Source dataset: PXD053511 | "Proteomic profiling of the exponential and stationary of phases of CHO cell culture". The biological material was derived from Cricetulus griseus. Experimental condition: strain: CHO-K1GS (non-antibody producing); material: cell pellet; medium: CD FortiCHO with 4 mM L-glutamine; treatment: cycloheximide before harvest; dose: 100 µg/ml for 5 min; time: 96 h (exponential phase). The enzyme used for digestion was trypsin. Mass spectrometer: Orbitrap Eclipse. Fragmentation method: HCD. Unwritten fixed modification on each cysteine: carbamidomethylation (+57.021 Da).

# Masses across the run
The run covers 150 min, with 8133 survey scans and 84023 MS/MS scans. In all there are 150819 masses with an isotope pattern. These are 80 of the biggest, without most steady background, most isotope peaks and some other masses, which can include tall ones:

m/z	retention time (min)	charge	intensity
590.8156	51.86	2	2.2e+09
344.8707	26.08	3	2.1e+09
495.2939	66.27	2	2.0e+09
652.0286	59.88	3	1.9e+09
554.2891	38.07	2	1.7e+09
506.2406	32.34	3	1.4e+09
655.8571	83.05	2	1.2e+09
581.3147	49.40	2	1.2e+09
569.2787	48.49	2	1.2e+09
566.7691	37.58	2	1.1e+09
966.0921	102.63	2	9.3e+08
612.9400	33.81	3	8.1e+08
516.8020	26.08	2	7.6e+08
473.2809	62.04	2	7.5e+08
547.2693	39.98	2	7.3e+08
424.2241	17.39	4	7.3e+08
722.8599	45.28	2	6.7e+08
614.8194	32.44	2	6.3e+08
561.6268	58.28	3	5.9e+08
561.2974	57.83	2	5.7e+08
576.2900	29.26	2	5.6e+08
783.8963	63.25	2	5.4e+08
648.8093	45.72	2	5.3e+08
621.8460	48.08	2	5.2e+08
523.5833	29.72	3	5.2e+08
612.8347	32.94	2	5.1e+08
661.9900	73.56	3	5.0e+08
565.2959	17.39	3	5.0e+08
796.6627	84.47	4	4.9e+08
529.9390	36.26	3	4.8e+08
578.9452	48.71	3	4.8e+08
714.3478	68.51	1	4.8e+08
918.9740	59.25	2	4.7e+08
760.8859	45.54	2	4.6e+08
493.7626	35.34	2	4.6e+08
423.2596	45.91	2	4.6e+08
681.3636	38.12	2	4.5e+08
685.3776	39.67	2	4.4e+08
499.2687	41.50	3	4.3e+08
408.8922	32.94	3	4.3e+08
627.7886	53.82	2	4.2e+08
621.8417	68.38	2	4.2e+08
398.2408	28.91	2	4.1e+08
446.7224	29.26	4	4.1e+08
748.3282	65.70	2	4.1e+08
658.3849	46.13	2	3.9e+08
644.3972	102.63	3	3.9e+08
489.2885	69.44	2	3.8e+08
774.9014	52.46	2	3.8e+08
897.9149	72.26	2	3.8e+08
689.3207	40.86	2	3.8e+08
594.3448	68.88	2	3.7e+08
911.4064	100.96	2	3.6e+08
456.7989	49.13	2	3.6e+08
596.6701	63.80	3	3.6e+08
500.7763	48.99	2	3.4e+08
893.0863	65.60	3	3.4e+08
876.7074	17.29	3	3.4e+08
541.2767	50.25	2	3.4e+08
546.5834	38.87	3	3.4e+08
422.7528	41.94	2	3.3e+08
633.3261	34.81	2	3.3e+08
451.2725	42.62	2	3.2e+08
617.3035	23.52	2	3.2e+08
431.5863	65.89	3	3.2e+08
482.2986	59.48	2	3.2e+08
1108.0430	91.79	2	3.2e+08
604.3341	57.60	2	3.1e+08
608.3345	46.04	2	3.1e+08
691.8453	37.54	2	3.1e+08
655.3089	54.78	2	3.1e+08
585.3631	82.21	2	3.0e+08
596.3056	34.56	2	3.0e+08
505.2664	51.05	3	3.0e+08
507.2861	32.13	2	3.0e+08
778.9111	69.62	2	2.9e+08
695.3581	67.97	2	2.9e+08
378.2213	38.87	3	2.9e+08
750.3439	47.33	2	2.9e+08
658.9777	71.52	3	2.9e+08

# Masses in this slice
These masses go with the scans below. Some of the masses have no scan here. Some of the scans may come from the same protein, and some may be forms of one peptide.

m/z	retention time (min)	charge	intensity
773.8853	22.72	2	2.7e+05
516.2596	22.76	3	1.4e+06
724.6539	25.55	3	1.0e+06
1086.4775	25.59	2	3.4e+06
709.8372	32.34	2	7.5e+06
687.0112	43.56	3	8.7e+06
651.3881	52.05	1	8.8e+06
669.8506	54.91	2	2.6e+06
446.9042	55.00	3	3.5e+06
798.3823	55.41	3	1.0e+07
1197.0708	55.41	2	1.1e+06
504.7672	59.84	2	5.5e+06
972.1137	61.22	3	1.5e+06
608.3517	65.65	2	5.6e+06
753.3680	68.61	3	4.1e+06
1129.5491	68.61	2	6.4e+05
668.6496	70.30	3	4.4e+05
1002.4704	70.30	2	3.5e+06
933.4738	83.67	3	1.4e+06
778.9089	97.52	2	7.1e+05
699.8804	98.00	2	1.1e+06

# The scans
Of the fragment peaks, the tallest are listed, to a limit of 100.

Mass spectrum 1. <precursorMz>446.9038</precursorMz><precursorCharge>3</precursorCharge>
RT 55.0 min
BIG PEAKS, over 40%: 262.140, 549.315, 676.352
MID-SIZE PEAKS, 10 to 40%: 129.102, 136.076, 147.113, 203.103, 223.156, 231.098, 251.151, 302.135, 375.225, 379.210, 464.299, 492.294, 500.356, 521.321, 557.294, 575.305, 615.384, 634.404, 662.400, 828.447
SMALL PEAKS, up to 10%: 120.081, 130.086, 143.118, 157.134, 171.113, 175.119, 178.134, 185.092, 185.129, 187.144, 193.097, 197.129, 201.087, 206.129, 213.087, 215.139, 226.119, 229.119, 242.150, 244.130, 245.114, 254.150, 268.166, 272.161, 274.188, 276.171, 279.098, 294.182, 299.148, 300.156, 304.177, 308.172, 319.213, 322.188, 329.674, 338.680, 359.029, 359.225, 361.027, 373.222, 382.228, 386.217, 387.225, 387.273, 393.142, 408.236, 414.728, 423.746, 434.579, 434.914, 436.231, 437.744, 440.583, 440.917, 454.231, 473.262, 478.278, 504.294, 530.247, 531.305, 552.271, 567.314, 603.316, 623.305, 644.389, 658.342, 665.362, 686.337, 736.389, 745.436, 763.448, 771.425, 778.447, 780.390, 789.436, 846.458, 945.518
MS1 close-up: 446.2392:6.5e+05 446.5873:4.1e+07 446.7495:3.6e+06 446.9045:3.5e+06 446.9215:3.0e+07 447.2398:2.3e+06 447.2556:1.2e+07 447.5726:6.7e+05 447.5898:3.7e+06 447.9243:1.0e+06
Candidate peptides:
* FKTPELAEEFK (fairly high, 90%)
Source protein: E3 SUMO-protein ligase RanBP2 (Ranbp2, A0A8C2QC64)
Fragment matches:
147.113  y1
129.102  y1-H2O
130.086  y1-NH3
623.305  y5
120.081  imm(F)
552.271  y4
294.182  y2
736.389  y6
276.171  b2
603.316  b5
Looks chimeric with: HLAGLGLTEAIDK (3+), giving b2 251.151, y2 262.140, b3 322.188, y3 375.225, b4 379.210, b5 492.294, b6 549.315, y5 575.305, b7 662.400, y6 676.352, b8 763.448, y7 789.436, y8 846.458

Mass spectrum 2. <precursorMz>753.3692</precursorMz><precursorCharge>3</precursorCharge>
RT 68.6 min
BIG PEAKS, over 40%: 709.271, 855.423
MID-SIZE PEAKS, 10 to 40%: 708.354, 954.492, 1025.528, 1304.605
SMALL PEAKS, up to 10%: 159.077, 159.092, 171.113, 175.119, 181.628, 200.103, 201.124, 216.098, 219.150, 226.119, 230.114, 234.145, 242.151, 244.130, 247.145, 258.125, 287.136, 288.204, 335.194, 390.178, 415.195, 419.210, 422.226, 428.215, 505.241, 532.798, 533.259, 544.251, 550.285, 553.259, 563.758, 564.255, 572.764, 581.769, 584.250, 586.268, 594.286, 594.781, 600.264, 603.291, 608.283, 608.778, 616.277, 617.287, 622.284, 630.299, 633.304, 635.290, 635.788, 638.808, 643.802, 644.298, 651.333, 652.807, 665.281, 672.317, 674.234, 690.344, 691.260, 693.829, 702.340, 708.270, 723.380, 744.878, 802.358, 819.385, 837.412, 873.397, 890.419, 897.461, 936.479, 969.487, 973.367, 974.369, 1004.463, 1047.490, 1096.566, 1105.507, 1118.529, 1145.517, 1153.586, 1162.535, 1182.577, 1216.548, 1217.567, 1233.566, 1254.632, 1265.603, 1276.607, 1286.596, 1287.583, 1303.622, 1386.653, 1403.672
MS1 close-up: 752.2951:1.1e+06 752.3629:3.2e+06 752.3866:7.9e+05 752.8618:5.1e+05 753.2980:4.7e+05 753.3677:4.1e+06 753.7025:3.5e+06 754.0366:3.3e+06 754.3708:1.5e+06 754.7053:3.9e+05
Candidate peptides:
* DKNFQWANTGAAVFGTQSTSK (high, 98%)
Source protein: E3 SUMO-protein ligase RanBP2 (Ranbp2, A0A8C2QC64)
Fragment matches:
855.423  y8
708.354  y7
954.492  y9
1025.528  y10
1304.605  b12
651.333  y6
633.304  b5
617.287  b11^2
422.226  y4
644.298  b12-NH3^2
837.412  y8-H2O
652.807  b12^2
1153.586  y12
419.210  y8-H2O^2
608.778  b11-NH3^2
819.385  b6
1233.566  b11
690.344  y7-H2O
428.215  y8^2
890.419  b7
1287.583  b12-NH3
572.764  b10-H2O^2
550.285  y5
1403.672  b13
1096.566  y11
581.769  b10^2
335.194  y3
608.283  b11-H2O^2
216.098  int. NT
219.150  int. VF-CO
234.145  y2
1004.463  b8
1162.535  b10
643.802  b12-H2O^2
244.130  b2
226.119  b2-H2O
242.151  int. AAV
1047.490  b20-H2O^2
553.259  b9^2
230.114  int. TQ
1216.548  b11-NH3
702.340  b13^2
533.259  y5-NH3
1286.596  b12-H2O
544.251  b9-H2O^2
171.113  int. AV
936.479  y9-H2O
505.241  b4
287.136  int. ANT
802.358  b6-NH3
200.103  int. GAA
1105.507  b9
693.829  b13-NH3^2
258.125  int. WA
159.077  int. TG
616.277  b5-NH3
873.397  b7-NH3
247.145  int. VF
1254.632  y13
1386.653  b13-NH3
390.178  int. NFQ
1276.607  a12

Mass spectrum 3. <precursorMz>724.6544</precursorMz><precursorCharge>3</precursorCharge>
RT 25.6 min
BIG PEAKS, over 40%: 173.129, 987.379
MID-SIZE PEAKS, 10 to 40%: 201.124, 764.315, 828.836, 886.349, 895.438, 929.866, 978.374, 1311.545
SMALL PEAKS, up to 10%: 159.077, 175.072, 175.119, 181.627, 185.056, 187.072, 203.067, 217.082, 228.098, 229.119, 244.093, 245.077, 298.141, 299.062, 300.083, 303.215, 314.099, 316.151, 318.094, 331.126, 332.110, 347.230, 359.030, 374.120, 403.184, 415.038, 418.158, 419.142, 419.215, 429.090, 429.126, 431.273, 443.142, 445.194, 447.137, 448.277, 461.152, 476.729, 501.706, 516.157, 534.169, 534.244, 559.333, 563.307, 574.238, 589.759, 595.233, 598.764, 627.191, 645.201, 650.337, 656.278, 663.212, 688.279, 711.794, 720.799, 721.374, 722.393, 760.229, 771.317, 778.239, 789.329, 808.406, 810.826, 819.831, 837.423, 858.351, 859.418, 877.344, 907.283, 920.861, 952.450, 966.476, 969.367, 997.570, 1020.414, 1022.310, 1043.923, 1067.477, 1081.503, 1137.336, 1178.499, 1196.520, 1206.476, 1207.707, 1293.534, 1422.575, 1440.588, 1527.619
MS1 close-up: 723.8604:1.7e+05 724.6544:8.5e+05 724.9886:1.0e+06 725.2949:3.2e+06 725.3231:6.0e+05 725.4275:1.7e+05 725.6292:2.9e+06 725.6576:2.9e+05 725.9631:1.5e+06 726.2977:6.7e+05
Candidate peptides:
* VTDEENTSSGADASSASDTTVK (high, 99%)
Source protein: E3 SUMO-protein ligase RanBP2 (Ranbp2, A0A8C2QC64)
Fragment matches:
173.129  a2
201.124  b2
895.438  y9
808.406  y8
316.151  b3
650.337  y6
721.374  y7
1081.503  y11
966.476  y10
789.329  b7
448.277  y4
331.126  int. SGAD
1206.476  b12
244.093  int. GAD
688.279  b6
298.141  b3-H2O
574.238  b5
563.307  y5
771.317  b7-H2O
347.230  y3
374.120  int. DEE
858.351  b8-H2O
1020.414  b10
445.194  b4
Looks chimeric with: SLDSDESEDEDDDYQQKR (3+), giving y1 175.119, y2 303.215, b4 403.184, y3 431.273, y4 559.333, y5 722.393, y6 837.423, y7 952.450, y8 1067.477, y9 1196.520, y10 1311.545, y11 1440.588, y12 1527.619

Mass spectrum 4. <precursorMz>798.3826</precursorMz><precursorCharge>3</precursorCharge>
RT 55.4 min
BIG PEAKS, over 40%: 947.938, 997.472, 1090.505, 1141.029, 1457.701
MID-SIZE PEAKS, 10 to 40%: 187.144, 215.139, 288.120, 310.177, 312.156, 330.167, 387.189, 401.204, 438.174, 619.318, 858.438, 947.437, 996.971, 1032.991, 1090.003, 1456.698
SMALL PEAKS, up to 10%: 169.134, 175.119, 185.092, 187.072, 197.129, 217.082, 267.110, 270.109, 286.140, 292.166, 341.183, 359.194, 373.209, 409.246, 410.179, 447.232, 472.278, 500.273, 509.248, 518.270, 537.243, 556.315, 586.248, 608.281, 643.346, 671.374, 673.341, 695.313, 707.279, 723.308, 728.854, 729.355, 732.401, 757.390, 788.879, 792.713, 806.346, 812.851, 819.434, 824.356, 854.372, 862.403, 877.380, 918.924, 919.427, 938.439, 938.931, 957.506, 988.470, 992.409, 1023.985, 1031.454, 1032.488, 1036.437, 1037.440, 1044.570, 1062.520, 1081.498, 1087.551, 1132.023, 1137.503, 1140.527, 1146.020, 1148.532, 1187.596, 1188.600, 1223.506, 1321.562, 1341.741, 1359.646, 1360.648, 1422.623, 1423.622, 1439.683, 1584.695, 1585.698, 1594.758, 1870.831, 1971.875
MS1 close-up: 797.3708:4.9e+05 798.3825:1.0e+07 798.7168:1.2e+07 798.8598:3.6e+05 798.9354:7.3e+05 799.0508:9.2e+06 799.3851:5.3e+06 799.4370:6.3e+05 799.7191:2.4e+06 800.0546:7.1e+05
Candidate peptides:
* ITDAVGNEHPGDTEVTNSFVYK (high, 99%)
Source protein: E3 SUMO-protein ligase RanBP2 (Ranbp2, A0A8C2QC64)
Fragment matches:
1457.701  y13 M+1
187.144  a2
1456.698  y13
947.437  y17^2
215.139  b2
310.177  y2
330.167  b3
288.120  int. TDA
401.204  b4
1090.003  y20^2
438.174  int. GNEH
996.971  y18^2
312.156  b3-H2O
858.438  y7
387.189  int. TDAV
1140.527  y21^2
1081.498  y20-NH3^2
1188.600  y10 M+1
729.355  y13^2 M+1
1032.488  y19^2
1132.023  y21-NH3^2
409.246  y3
938.931  y17-NH3^2
1187.596  y10
373.209  a4
728.854  y13^2
757.390  y6
957.506  y8
197.129  b2-H2O
500.273  b5
472.278  a5
1360.648  y12 M+1
643.346  y5
918.924  y16^2
286.140  int. DAV
292.166  y2-H2O
556.315  y4
1359.646  y12
938.439  y17-H2O^2
1439.683  y13-NH3
1023.985  y19-NH3^2
792.713  precursor-NH3^3
270.109  int. PGD

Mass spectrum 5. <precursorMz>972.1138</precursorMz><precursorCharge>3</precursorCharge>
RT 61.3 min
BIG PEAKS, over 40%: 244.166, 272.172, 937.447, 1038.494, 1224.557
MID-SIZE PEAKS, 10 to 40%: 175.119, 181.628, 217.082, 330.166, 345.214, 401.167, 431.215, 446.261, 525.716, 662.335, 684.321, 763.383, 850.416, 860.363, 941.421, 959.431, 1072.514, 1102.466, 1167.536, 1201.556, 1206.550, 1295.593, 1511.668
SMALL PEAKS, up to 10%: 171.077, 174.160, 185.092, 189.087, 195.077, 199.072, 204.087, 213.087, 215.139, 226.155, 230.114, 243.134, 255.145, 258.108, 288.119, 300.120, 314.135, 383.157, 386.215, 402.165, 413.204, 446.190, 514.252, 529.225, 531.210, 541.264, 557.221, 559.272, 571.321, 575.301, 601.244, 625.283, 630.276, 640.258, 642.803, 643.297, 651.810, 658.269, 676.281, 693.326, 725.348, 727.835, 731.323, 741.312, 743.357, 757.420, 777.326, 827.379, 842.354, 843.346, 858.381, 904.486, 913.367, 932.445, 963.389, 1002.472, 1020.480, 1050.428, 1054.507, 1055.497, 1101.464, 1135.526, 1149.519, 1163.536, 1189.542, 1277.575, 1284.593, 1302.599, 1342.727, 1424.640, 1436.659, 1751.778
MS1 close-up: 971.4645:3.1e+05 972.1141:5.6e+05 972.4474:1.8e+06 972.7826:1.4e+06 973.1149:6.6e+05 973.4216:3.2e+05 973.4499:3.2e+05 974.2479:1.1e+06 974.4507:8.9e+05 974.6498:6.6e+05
Candidate peptides:
* TDLTQGDEVIETTSEAGETSSTSETTPK (high, 99%)
Source protein: E3 SUMO-protein ligase RanBP2 (Ranbp2, A0A8C2QC64)
Fragment matches:
1224.557  y12
1038.494  y10
244.166  y2
937.447  y9
1295.593  y13
959.431  b9
850.416  y8
345.214  y3
217.082  b2
941.421  b9-H2O
1167.536  y11
1072.514  b10
763.383  y7
662.335  y6
1201.556  b11
330.166  b3
431.215  b4
446.261  y4
860.363  b8
1206.550  y12-H2O
401.167  int. GDEV
1511.668  y15
559.272  b5
842.354  b8-H2O
1424.640  y14
288.119  int. SEA
731.323  b7
1054.507  b10-H2O
413.204  b4-H2O
575.301  y5
1277.575  y13-H2O
541.264  b5-H2O
1055.497  b10-NH3
189.087  a2
199.072  b2-H2O
1284.593  b12-H2O
402.165  int. TQGD
1302.599  b12
1149.519  y11-H2O
243.134  int. IE
258.108  int. EAG
1020.480  y10-H2O
226.155  y2-H2O
230.114  int. TQ
215.139  int. LT

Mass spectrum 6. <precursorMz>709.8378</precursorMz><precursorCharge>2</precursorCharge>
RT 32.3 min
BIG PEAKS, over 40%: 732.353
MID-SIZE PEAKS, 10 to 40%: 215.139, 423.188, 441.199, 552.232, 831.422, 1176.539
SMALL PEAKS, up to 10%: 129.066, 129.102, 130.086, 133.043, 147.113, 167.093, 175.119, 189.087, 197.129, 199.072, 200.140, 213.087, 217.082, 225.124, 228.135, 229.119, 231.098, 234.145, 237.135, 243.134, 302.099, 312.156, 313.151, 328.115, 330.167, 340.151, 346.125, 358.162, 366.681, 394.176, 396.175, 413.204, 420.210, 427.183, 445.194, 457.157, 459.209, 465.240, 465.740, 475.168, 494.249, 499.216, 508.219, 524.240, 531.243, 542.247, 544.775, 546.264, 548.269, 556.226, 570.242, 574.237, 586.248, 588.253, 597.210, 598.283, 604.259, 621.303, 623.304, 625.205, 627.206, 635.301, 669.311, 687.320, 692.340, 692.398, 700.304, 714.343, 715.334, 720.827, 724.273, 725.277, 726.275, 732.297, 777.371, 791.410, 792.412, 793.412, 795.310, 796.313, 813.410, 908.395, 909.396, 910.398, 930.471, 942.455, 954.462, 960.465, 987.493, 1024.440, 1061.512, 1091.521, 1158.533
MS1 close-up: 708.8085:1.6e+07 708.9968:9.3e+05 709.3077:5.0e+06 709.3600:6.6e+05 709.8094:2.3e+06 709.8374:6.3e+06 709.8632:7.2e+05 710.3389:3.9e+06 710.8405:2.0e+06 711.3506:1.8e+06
Candidate peptides:
* EIDTEVPSQGESK (high, 99%)
Source protein: E3 SUMO-protein ligase RanBP2 (Ranbp2, A0A8C2QC64)
Fragment matches:
732.353  y7
215.139  a2
831.422  y8
1176.539  y11
441.199  b4-H2O
960.465  y9
1061.512  y10
570.242  b5-H2O
197.129  int. VP
225.124  b2-H2O
340.151  b3-H2O
234.145  y2
328.115  int. DTE-H2O
346.125  int. DTE
588.253  b5
420.210  y4
243.134  b2
499.216  int. PSQGE
714.343  y7-H2O
635.301  y6
217.082  int. DT
147.113  y1
459.209  b4
231.098  int. TE
129.102  y1-H2O
1158.533  y11-H2O
199.072  int. DT-H2O
358.162  b3
213.087  int. TE-H2O
548.269  y5
445.194  int. DTEV
669.311  b6-H2O
330.167  a3
189.087  int. DT-CO
687.320  b6
942.455  y9-H2O
229.119  int. ID
130.086  y1-NH3
715.334  y7-NH3
586.248  int. PSQGES
531.243  y5-NH3
313.151  int. PSQ
366.681  y7^2
813.410  y8-H2O
413.204  int. EVPS

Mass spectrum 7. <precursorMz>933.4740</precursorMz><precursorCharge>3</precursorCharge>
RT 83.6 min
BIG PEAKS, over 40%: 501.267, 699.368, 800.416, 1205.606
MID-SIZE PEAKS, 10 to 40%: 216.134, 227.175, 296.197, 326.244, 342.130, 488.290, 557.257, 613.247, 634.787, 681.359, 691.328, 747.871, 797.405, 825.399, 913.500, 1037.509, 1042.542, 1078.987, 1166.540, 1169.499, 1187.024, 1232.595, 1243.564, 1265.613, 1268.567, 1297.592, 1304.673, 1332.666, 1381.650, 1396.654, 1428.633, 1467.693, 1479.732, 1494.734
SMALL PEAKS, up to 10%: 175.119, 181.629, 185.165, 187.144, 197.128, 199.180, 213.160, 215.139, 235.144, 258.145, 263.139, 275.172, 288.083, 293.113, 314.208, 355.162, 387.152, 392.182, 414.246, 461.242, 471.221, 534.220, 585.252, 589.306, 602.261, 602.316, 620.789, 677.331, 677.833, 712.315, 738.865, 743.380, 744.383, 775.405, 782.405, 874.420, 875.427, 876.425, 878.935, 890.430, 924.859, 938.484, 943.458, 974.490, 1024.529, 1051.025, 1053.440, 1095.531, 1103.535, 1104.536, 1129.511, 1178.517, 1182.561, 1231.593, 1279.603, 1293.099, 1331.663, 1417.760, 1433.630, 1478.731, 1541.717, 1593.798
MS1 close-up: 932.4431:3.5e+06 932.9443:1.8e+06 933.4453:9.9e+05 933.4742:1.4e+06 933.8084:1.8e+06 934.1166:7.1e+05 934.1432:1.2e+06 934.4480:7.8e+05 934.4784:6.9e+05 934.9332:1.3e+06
Candidate peptides:
* SKPEDPPSDTDVLIVYELTPTPEQK (high, 99%)
Source protein: E3 SUMO-protein ligase RanBP2 (Ranbp2, A0A8C2QC64)
Fragment matches:
699.368  y6
800.416  y7
501.267  y4
1205.606  y10
691.328  b13^2
747.871  b14^2
913.500  y8
1042.542  y9
1304.673  y11
1381.650  b13
797.405  b15^2
634.787  b12^2
557.257  b5
1268.567  b12
216.134  b2
342.130  int. PED
227.175  int. LI
326.244  int. VLI
1494.734  b14
613.247  int. PPSDTD
1169.499  b11
681.359  y6-H2O
293.113  int. YE
943.458  b17^2
1417.760  y12
185.165  int. VL-CO
215.139  int. LT
275.172  y2
1593.798  b15
197.128  int. LT-H2O
355.162  int. PEQ
878.935  b16^2
585.252  b11^2
199.180  int. LI-CO
213.160  int. VL
602.316  y5
1024.529  y18^2
258.145  y2-NH3
235.144  int. VY-CO
263.139  int. VY
782.405  y7-H2O
187.144  int. LT-CO
738.865  b14-H2O^2
392.182  int. VYE
Looks chimeric with: NGVQAMVEFDSVQSAQR (2+), giving y1 175.119, y5 589.306, y7 775.405, y8 890.430, y9 1037.509, y10 1166.540, b11 1178.517, y11 1265.613, y12 1396.654, y13 1467.693

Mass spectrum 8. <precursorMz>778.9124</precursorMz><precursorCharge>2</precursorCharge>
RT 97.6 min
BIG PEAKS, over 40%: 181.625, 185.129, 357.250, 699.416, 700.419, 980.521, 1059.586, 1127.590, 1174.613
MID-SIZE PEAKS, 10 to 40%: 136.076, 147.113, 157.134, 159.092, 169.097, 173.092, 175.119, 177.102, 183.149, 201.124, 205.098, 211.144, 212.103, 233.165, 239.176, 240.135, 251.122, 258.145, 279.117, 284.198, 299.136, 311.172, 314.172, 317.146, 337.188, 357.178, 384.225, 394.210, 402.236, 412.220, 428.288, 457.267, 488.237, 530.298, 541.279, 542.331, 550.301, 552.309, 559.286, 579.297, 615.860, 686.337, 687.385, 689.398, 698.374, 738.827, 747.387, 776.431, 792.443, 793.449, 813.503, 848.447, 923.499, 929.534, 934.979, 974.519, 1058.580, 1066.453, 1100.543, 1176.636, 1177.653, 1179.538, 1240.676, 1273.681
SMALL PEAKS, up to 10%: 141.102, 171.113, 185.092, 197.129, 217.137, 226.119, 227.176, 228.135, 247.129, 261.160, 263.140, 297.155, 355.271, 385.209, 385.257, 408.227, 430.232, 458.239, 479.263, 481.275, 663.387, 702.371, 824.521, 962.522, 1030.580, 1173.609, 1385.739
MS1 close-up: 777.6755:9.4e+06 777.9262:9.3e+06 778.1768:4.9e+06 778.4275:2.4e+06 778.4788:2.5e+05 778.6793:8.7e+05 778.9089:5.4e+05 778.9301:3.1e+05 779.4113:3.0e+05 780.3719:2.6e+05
Candidate peptides:
* ATGSLFGFSFNAPLK (high, 99%)
Source protein: E3 SUMO-protein ligase RanBP2 (Ranbp2, A0A8C2QC64)
Fragment matches:
980.521  y9
1127.590  y10
357.250  y3
240.135  int. GSL-H2O
776.431  y7
147.113  y1
923.499  y8
299.136  b4-H2O
428.288  y4
317.146  b4
412.220  b5-H2O
212.103  b3-H2O
1240.676  y11
173.092  b2
402.236  a5
689.398  y6
542.331  y5
258.145  int. GSL
559.286  b6-H2O
430.232  b5

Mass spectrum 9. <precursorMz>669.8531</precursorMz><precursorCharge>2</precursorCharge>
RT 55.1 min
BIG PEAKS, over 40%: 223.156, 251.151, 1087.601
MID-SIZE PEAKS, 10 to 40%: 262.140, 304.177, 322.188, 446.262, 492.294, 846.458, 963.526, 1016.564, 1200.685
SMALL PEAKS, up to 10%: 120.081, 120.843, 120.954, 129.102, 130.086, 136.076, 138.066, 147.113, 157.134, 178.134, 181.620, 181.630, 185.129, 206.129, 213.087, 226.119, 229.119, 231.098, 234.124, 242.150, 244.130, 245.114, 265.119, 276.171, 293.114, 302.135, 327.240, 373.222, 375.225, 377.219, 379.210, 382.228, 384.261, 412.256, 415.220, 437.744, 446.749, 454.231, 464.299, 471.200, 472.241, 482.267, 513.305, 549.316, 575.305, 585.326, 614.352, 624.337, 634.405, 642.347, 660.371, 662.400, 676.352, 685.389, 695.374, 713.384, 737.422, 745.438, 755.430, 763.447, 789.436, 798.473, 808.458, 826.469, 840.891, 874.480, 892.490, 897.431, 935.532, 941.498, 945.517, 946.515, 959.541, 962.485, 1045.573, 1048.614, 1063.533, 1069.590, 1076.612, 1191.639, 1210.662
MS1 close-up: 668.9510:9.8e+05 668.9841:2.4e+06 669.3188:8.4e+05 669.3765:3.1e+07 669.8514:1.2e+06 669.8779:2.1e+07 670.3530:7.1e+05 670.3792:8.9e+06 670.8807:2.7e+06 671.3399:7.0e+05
Candidate peptides:
* FKTPELAEEFK (low, 55%)
* KM[Oxidation]RPTPVNHDK (very low, 10%)
Source protein: E3 SUMO-protein ligase RanBP2 (Ranbp2, A0A8C2QC64), if the peptide is right
Fragment matches, assuming the first:
147.113  y1
129.102  y1-H2O
1191.639  y10
130.086  y1-NH3
962.485  y8
1063.533  y9
276.171  b2
120.081  imm(F)
377.219  b3
Looks chimeric with: HLAGLGLTEAIDK (2+), giving b2 251.151, y2 262.140, b3 322.188, y3 375.225, b4 379.210, y4 446.262, b5 492.294, b6 549.316, y5 575.305, b7 662.400, y6 676.352, b8 763.447, y7 789.436, y8 846.458, b9 892.490, y9 959.541, b10 963.526, y10 1016.564, b11 1076.612, y11 1087.601, y12 1200.685

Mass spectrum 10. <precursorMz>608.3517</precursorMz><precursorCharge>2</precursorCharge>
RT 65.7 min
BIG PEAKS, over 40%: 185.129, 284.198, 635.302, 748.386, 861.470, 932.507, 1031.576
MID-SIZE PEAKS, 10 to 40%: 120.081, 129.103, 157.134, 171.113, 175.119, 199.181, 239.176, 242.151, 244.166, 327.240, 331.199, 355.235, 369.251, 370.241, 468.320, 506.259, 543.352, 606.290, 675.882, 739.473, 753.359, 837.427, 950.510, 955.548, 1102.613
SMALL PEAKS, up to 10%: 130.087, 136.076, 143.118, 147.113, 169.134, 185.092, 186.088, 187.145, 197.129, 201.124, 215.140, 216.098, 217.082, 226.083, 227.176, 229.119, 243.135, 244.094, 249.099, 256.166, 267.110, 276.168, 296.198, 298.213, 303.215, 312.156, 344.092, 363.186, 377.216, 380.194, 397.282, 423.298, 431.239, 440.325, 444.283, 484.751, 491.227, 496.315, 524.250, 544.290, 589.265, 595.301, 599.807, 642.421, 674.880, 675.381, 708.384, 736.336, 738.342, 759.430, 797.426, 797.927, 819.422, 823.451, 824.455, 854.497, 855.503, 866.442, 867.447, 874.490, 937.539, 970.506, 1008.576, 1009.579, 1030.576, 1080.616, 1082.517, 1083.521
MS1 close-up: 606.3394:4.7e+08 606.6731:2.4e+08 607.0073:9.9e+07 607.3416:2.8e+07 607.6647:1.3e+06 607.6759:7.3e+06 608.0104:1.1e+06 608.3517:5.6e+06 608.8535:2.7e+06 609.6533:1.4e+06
Candidate peptides:
* IAVAILEETTR (high, 99%)
Source protein: E3 SUMO-protein ligase RanBP2 (Ranbp2, A0A8C2QC64)
Fragment matches:
748.386  y6
932.507  y8
185.129  b2
861.470  y7
635.302  y5
1031.576  y9
284.198  b3
355.235  b4
157.134  a2
199.181  int. IL-CO
1102.613  y10
506.259  y4
171.113  int. AV
468.320  b5
242.151  int. AVA
175.119  y1
327.240  a4
227.176  int. IL
377.216  y3
143.118  int. AV-CO
298.213  int. AIL
440.325  a5
215.140  int. LE-CO
397.282  int. VAIL
431.239  y7^2
276.168  y2
243.135  int. LE
Looks chimeric with: KYEQGFITDPVVLSPK (3+), giving y1 147.113, y2 244.166, y3 331.199, y4 444.283, y5 543.352, b5 606.290, y6 642.421, y7 739.473, b6 753.359, y8 854.497, b7 866.442, y9 955.548, b9 1082.517

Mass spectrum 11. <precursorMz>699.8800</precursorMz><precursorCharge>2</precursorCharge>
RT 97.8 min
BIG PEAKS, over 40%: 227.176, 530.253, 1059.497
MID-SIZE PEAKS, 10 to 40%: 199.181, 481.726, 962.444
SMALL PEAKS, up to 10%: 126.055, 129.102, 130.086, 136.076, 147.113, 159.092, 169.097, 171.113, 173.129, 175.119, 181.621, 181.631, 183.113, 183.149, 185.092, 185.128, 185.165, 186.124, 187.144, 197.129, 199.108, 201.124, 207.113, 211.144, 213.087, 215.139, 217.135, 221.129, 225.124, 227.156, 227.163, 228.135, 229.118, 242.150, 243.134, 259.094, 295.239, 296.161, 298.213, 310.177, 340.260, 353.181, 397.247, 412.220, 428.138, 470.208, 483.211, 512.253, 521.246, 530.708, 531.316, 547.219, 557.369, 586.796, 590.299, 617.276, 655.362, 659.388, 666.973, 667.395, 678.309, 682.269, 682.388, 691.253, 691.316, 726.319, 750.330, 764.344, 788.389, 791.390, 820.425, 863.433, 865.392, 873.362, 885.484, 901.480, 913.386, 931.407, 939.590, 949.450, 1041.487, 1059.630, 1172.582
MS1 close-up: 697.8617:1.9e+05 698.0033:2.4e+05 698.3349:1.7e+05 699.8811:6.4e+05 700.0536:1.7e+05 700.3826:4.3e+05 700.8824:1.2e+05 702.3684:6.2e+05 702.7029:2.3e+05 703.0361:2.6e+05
Candidate peptides:
* LLLPPTFFCYK (high, 99%)
Source protein: E3 SUMO-protein ligase RanBP2 (Ranbp2, A0A8C2QC64)
Fragment matches:
530.253  y8^2
1059.497  y8
227.176  b2
962.444  y7
199.181  a2
481.726  y7^2
1172.582  y9
211.144  int. LP
136.076  imm(Y)
183.149  int. LP-CO
129.102  y1-H2O
764.344  y5
865.392  y6
147.113  y1
586.796  y9^2
470.208  y3
617.276  y4
340.260  b3
750.330  int. PPTFFC
521.246  y8-H2O^2
310.177  y2
171.113  int. PT-CO
199.108  int. PT
590.299  int. PPTFF
1041.487  y8-H2O
130.086  y1-NH3
296.161  int. PPT

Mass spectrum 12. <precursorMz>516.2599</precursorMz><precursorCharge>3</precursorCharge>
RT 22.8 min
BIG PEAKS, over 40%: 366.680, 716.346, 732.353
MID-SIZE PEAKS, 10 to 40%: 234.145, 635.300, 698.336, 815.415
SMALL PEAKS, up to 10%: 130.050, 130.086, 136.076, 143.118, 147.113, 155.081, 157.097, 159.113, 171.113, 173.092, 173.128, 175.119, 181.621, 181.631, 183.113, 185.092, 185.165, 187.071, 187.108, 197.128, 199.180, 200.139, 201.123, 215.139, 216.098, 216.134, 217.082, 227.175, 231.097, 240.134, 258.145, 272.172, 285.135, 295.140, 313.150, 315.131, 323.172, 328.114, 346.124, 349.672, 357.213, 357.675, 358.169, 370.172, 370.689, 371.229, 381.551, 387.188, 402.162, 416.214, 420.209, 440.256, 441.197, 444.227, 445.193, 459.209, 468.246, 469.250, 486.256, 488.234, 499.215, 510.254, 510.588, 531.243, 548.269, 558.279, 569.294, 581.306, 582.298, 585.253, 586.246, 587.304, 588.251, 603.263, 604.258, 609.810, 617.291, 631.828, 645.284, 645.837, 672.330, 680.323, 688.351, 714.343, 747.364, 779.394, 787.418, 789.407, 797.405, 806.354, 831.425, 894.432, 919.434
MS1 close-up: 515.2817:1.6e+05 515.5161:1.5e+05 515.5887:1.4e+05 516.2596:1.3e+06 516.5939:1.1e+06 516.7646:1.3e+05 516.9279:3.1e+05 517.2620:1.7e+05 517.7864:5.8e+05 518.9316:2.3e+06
Relative to scan 6, this peptide measures about 128.10 Da heavier. Shared peaks include scan 6's y1, y2, y4, y5, y6, y7, y7^2 and y8. Moved by the same mass: scan 6's b2 to 371.229 (b3 here), b3 to 486.256 (b4 here), b4 to 587.304 (b5 here), b5 to 716.346 (b6 here), b6 to 815.415 (b7 here).
Candidate peptides:
* KEIDTEVPSQGESK (high, 99%)
Source protein: E3 SUMO-protein ligase RanBP2 (Ranbp2, A0A8C2QC64)
Fragment matches:
732.353  y7
716.346  b6
366.680  y7^2
815.415  b7
635.300  y6
698.336  b6-H2O
234.145  y2
548.269  y5
587.304  b5
714.343  y7-H2O
569.294  b5-H2O
499.215  int. PSQGE
420.209  y4
486.256  b4
787.418  a7
147.113  y1
185.092  int. PS
797.405  b7-H2O
357.675  y7-H2O^2
531.243  y5-NH3
258.145  b2
688.351  a6
459.209  int. EIDT
510.588  precursor-NH3^3
157.097  int. PS-CO
831.425  y8
130.086  y1-NH3
416.214  y8^2
349.672  b6-H2O^2
371.229  b3
240.134  b2-H2O
586.246  int. PSQGES
617.291  y6-H2O
510.254  precursor-H2O^3
445.193  int. DTEV
313.150  int. PSQ
216.134  y2-H2O
231.097  int. TE
346.124  int. DTE
295.140  int. PSQ-H2O
358.169  y7-NH3^2
402.162  int. SQGE
370.172  int. PSQG
468.246  b4-H2O
173.092  y3-H2O^2
216.098  int. SQ
315.131  int. QGE
328.114  int. DTE-H2O
187.071  int. GE
197.128  int. VP
217.082  int. DT

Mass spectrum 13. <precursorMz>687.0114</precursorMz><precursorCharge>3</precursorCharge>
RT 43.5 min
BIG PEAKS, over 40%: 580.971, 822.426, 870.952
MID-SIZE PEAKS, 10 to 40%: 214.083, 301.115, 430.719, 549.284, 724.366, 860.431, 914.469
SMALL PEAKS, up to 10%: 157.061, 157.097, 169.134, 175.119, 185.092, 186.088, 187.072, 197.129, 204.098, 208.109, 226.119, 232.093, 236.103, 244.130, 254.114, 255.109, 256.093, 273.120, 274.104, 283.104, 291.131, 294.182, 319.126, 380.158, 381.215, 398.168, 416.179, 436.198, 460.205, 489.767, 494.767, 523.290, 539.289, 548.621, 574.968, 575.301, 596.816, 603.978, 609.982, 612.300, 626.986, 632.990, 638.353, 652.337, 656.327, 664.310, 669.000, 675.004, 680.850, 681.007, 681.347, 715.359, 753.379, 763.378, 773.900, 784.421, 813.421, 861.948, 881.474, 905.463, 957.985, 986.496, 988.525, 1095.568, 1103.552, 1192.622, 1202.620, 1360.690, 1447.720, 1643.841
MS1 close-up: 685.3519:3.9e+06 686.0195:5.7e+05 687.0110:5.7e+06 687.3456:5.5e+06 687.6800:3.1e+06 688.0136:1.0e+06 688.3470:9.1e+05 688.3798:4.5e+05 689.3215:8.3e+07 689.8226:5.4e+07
Candidate peptides:
* SGSSPPVSGTVDKPVDLCTR (high, 99%)
Source protein: E3 SUMO-protein ligase RanBP2 (Ranbp2, A0A8C2QC64)
Fragment matches:
870.952  y16^2
822.426  y15^2
860.431  y7
724.366  y13^2
301.115  b4-H2O
549.284  y4
914.469  y17^2
214.083  b3-H2O
430.719  y7^2
988.525  y8
664.310  y5
232.093  b3
773.900  y14^2
957.985  y18^2
1103.552  y9
681.347  y12^2 M+1
680.850  y12^2
494.767  y8^2
861.948  y16-H2O^2
157.097  int. SP-CO
813.421  y15-H2O^2
763.378  y6
398.168  b5-H2O
294.182  int. PPV
185.092  int. SP
319.126  b4
1447.720  y13
244.130  int. DK
169.134  int. PV-CO
609.982  y17^3
197.129  int. PV
381.215  int. SPPV
1202.620  y10
416.179  b5
436.198  y3
681.007  precursor-H2O^3
905.463  y17-H2O^2
986.496  y19^2
204.098  a3
652.337  y11^2
1360.690  y12
612.300  b7
291.131  a4
175.119  y1
1643.841  y15
715.359  y13-H2O^2

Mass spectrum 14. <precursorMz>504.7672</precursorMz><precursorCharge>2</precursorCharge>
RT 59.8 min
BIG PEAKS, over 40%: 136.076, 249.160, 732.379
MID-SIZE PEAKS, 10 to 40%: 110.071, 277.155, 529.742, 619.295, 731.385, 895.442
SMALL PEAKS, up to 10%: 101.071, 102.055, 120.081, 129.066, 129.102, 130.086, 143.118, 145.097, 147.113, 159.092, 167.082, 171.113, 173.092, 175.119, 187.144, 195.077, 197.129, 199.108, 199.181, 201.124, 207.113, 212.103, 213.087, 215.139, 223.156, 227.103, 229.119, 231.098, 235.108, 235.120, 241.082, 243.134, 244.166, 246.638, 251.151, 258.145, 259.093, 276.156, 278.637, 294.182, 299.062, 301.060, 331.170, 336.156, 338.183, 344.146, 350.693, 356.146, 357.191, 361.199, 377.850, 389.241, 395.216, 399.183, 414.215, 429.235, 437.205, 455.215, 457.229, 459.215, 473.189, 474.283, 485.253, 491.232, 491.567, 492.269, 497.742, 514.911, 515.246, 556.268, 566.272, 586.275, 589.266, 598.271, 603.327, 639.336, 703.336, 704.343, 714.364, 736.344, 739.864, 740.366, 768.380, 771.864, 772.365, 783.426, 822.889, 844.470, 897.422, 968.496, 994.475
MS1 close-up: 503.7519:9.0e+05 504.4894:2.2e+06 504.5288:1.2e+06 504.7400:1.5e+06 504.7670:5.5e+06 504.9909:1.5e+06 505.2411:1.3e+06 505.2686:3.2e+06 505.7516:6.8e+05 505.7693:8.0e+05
Candidate peptides:
* LYLDDLEK (high, 99%)
Source protein: E3 SUMO-protein ligase RanBP2 (Ranbp2, A0A8C2QC64)
Fragment matches:
732.379  y6
249.160  a2
136.076  imm(Y)
895.442  y7
277.155  b2
619.295  y5
344.146  int. LDD
389.241  y3
276.156  y2
129.102  y1-H2O
147.113  y1
215.139  int. LE-CO
714.364  y6-H2O
102.055  imm(E)
201.124  int. LD-CO
258.145  y2-H2O
473.189  int. DDLE
130.086  y1-NH3
229.119  int. LD
457.229  int. LDDL
243.134  int. LE

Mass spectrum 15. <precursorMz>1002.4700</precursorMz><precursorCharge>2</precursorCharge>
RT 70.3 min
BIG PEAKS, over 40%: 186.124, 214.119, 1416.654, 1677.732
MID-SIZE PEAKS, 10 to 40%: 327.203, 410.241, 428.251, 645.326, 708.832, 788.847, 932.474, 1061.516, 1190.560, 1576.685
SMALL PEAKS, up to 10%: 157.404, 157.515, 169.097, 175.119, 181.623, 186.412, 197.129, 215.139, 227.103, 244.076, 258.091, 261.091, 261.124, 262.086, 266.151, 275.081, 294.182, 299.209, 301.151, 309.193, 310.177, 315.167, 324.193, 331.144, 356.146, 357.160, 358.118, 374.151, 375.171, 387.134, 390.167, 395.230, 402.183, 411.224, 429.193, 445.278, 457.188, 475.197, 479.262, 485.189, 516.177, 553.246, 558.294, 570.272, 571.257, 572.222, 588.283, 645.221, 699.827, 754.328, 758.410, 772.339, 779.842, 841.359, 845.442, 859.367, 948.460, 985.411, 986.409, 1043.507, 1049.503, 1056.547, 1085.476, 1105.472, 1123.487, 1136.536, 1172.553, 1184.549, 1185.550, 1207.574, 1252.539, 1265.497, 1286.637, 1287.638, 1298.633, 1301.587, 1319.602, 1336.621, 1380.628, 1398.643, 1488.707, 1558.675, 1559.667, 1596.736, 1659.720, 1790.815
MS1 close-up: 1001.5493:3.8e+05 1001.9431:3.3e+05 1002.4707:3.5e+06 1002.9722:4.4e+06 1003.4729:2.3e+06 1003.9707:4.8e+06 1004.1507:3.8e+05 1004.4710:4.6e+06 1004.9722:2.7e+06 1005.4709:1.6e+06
Candidate peptides:
* NVITCPEEESSLSYTFK (high, 99%)
Source protein: E3 SUMO-protein ligase RanBP2 (Ranbp2, A0A8C2QC64)
Fragment matches:
1416.654  y12
214.119  b2
186.124  a2
1677.732  y14
327.203  b3
1576.685  y13
645.326  y5
708.832  y12^2
428.251  b4
788.847  y13^2
1061.516  y9
932.474  y8
1190.560  y10
410.241  b4-H2O
1790.815  y15
357.160  int. ITC-H2O
558.294  y4
215.139  int. IT
1398.643  y12-H2O
395.230  y3
845.442  y7
262.086  int. TC
485.189  int. PEEE
1319.602  y11
356.146  int. PEE
294.182  y2
758.410  y6
570.272  b5-H2O
1559.667  y13-NH3
572.222  int. PEEES
588.283  b5
779.842  y13-H2O^2
227.103  int. PE
1558.675  y13-H2O
309.193  b3-H2O
387.134  int. CPE
1659.720  y14-H2O
310.177  b3-NH3
375.171  int. ITC
1301.587  y11-H2O
1172.553  y10-H2O
411.224  b4-NH3
699.827  y12-H2O^2
244.076  int. TC-H2O
197.129  int. IT-H2O
516.177  int. CPEE
1043.507  y9-H2O
299.209  a3
571.257  b5-NH3
258.091  int. CP

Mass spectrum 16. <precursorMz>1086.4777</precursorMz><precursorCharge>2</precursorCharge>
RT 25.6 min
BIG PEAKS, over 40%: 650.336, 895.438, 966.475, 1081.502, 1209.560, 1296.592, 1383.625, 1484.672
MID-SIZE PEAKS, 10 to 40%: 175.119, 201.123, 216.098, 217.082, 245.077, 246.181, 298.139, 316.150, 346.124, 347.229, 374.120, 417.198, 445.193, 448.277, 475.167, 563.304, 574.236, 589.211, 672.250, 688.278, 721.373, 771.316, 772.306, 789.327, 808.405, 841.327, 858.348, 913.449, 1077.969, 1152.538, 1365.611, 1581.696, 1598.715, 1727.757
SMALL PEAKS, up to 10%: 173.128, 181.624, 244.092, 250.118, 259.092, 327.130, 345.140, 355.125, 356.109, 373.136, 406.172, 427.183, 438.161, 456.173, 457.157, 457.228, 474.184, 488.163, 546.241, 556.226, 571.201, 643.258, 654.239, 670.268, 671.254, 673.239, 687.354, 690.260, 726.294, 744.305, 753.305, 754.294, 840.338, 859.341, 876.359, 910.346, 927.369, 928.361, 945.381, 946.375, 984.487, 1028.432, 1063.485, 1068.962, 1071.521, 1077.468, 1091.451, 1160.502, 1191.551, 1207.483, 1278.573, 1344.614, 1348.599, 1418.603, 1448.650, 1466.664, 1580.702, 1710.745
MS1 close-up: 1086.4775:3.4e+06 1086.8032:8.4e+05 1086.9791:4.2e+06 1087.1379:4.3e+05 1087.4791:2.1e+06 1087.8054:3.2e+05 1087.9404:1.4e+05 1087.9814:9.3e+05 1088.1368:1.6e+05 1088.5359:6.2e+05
The same neutral mass as scan 3, at another charge and at about the same time. Recurring here: scan 3's y4, y5, y6, y7, y8, y9, y10 and y11.
Candidate peptides:
* VTDEENTSSGADASSASDTTVK (high, 99%)
Source protein: E3 SUMO-protein ligase RanBP2 (Ranbp2, A0A8C2QC64)
Fragment matches:
1383.625  y15
1209.560  y13
1296.592  y14
1081.502  y11
895.438  y9
966.475  y10
1484.672  y16
650.336  y6
1598.715  y17
808.405  y8
448.277  y4
1152.538  y12
721.373  y7
374.120  int. DEE
445.193  b4
574.236  b5
475.167  int. TDEE
245.077  int. DE
789.327  b7
346.124  int. TDE
688.278  b6
347.229  y3
563.304  y5
772.306  b7-NH3
316.150  b3
217.082  int. TD
771.316  b7-H2O
1581.696  y17-NH3
201.123  b2
246.181  y2
298.139  b3-H2O
1077.969  precursor-NH3^2
1727.757  y18
858.348  b8-H2O
1365.611  y15-H2O
417.198  a4
216.098  int. NT
556.226  b5-H2O
173.128  a2
546.241  a5
671.254  b6-NH3
327.130  int. ENT-H2O
259.092  int. EE
373.136  int. EEN
1580.702  y17-H2O
945.381  b9-H2O
1466.664  y16-H2O
355.125  int. EEN-H2O
1191.551  y13-H2O
1278.573  y14-H2O
1063.485  y11-H2O
1077.468  precursor-H2O^2
1028.432  y21-NH3^2
488.163  int. DEEN
427.183  b4-H2O
1710.745  y18-NH3
345.140  int. ENT
670.268  b6-H2O
244.092  int. EN
474.184  int. EENT
1091.451  b11
356.109  int. DEE-H2O
876.359  b8

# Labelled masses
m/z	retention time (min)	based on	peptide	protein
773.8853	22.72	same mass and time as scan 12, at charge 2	KEIDTEVPSQGESK	Ranbp2
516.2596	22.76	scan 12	KEIDTEVPSQGESK	Ranbp2
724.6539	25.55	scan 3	VTDEENTSSGADASSASDTTVK	Ranbp2
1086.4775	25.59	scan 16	VTDEENTSSGADASSASDTTVK	Ranbp2
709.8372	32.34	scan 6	EIDTEVPSQGESK	Ranbp2
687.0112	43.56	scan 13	SGSSPPVSGTVDKPVDLCTR	Ranbp2
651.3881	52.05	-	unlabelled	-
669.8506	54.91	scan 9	FKTPELAEEFK (uncertain)	Ranbp2, if the peptide is right
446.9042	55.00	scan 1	FKTPELAEEFK	Ranbp2
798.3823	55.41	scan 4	ITDAVGNEHPGDTEVTNSFVYK	Ranbp2
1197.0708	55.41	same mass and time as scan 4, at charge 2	ITDAVGNEHPGDTEVTNSFVYK	Ranbp2
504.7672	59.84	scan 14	LYLDDLEK	Ranbp2
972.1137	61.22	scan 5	TDLTQGDEVIETTSEAGETSSTSETTPK	Ranbp2
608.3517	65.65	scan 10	IAVAILEETTR	Ranbp2
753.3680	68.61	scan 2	DKNFQWANTGAAVFGTQSTSK	Ranbp2
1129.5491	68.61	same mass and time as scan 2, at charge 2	DKNFQWANTGAAVFGTQSTSK	Ranbp2
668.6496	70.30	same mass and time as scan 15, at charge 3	NVITCPEEESSLSYTFK	Ranbp2
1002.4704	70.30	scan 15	NVITCPEEESSLSYTFK	Ranbp2
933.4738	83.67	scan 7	SKPEDPPSDTDVLIVYELTPTPEQK	Ranbp2
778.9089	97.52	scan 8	ATGSLFGFSFNAPLK	Ranbp2
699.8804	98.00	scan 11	LLLPPTFFCYK	Ranbp2

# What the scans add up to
- Scans 1, 2, 3, 4, 5, 6, 7, 8, 10, 11, 12, 13, 14, 15 and 16: 14 peptides of E3 SUMO-protein ligase RanBP2 (Ranbp2, A0A8C2QC64). These scans cover residues 2004-2014, 2069-2090, 2345-2355, 2358-2385, 2419-2433, 2472-2488, 2497-2521, 2527-2537, 2564-2571, 2647-2668, 2678-2711 and 2742-2762 of its 3094 residues. Scan 9 may belong here too.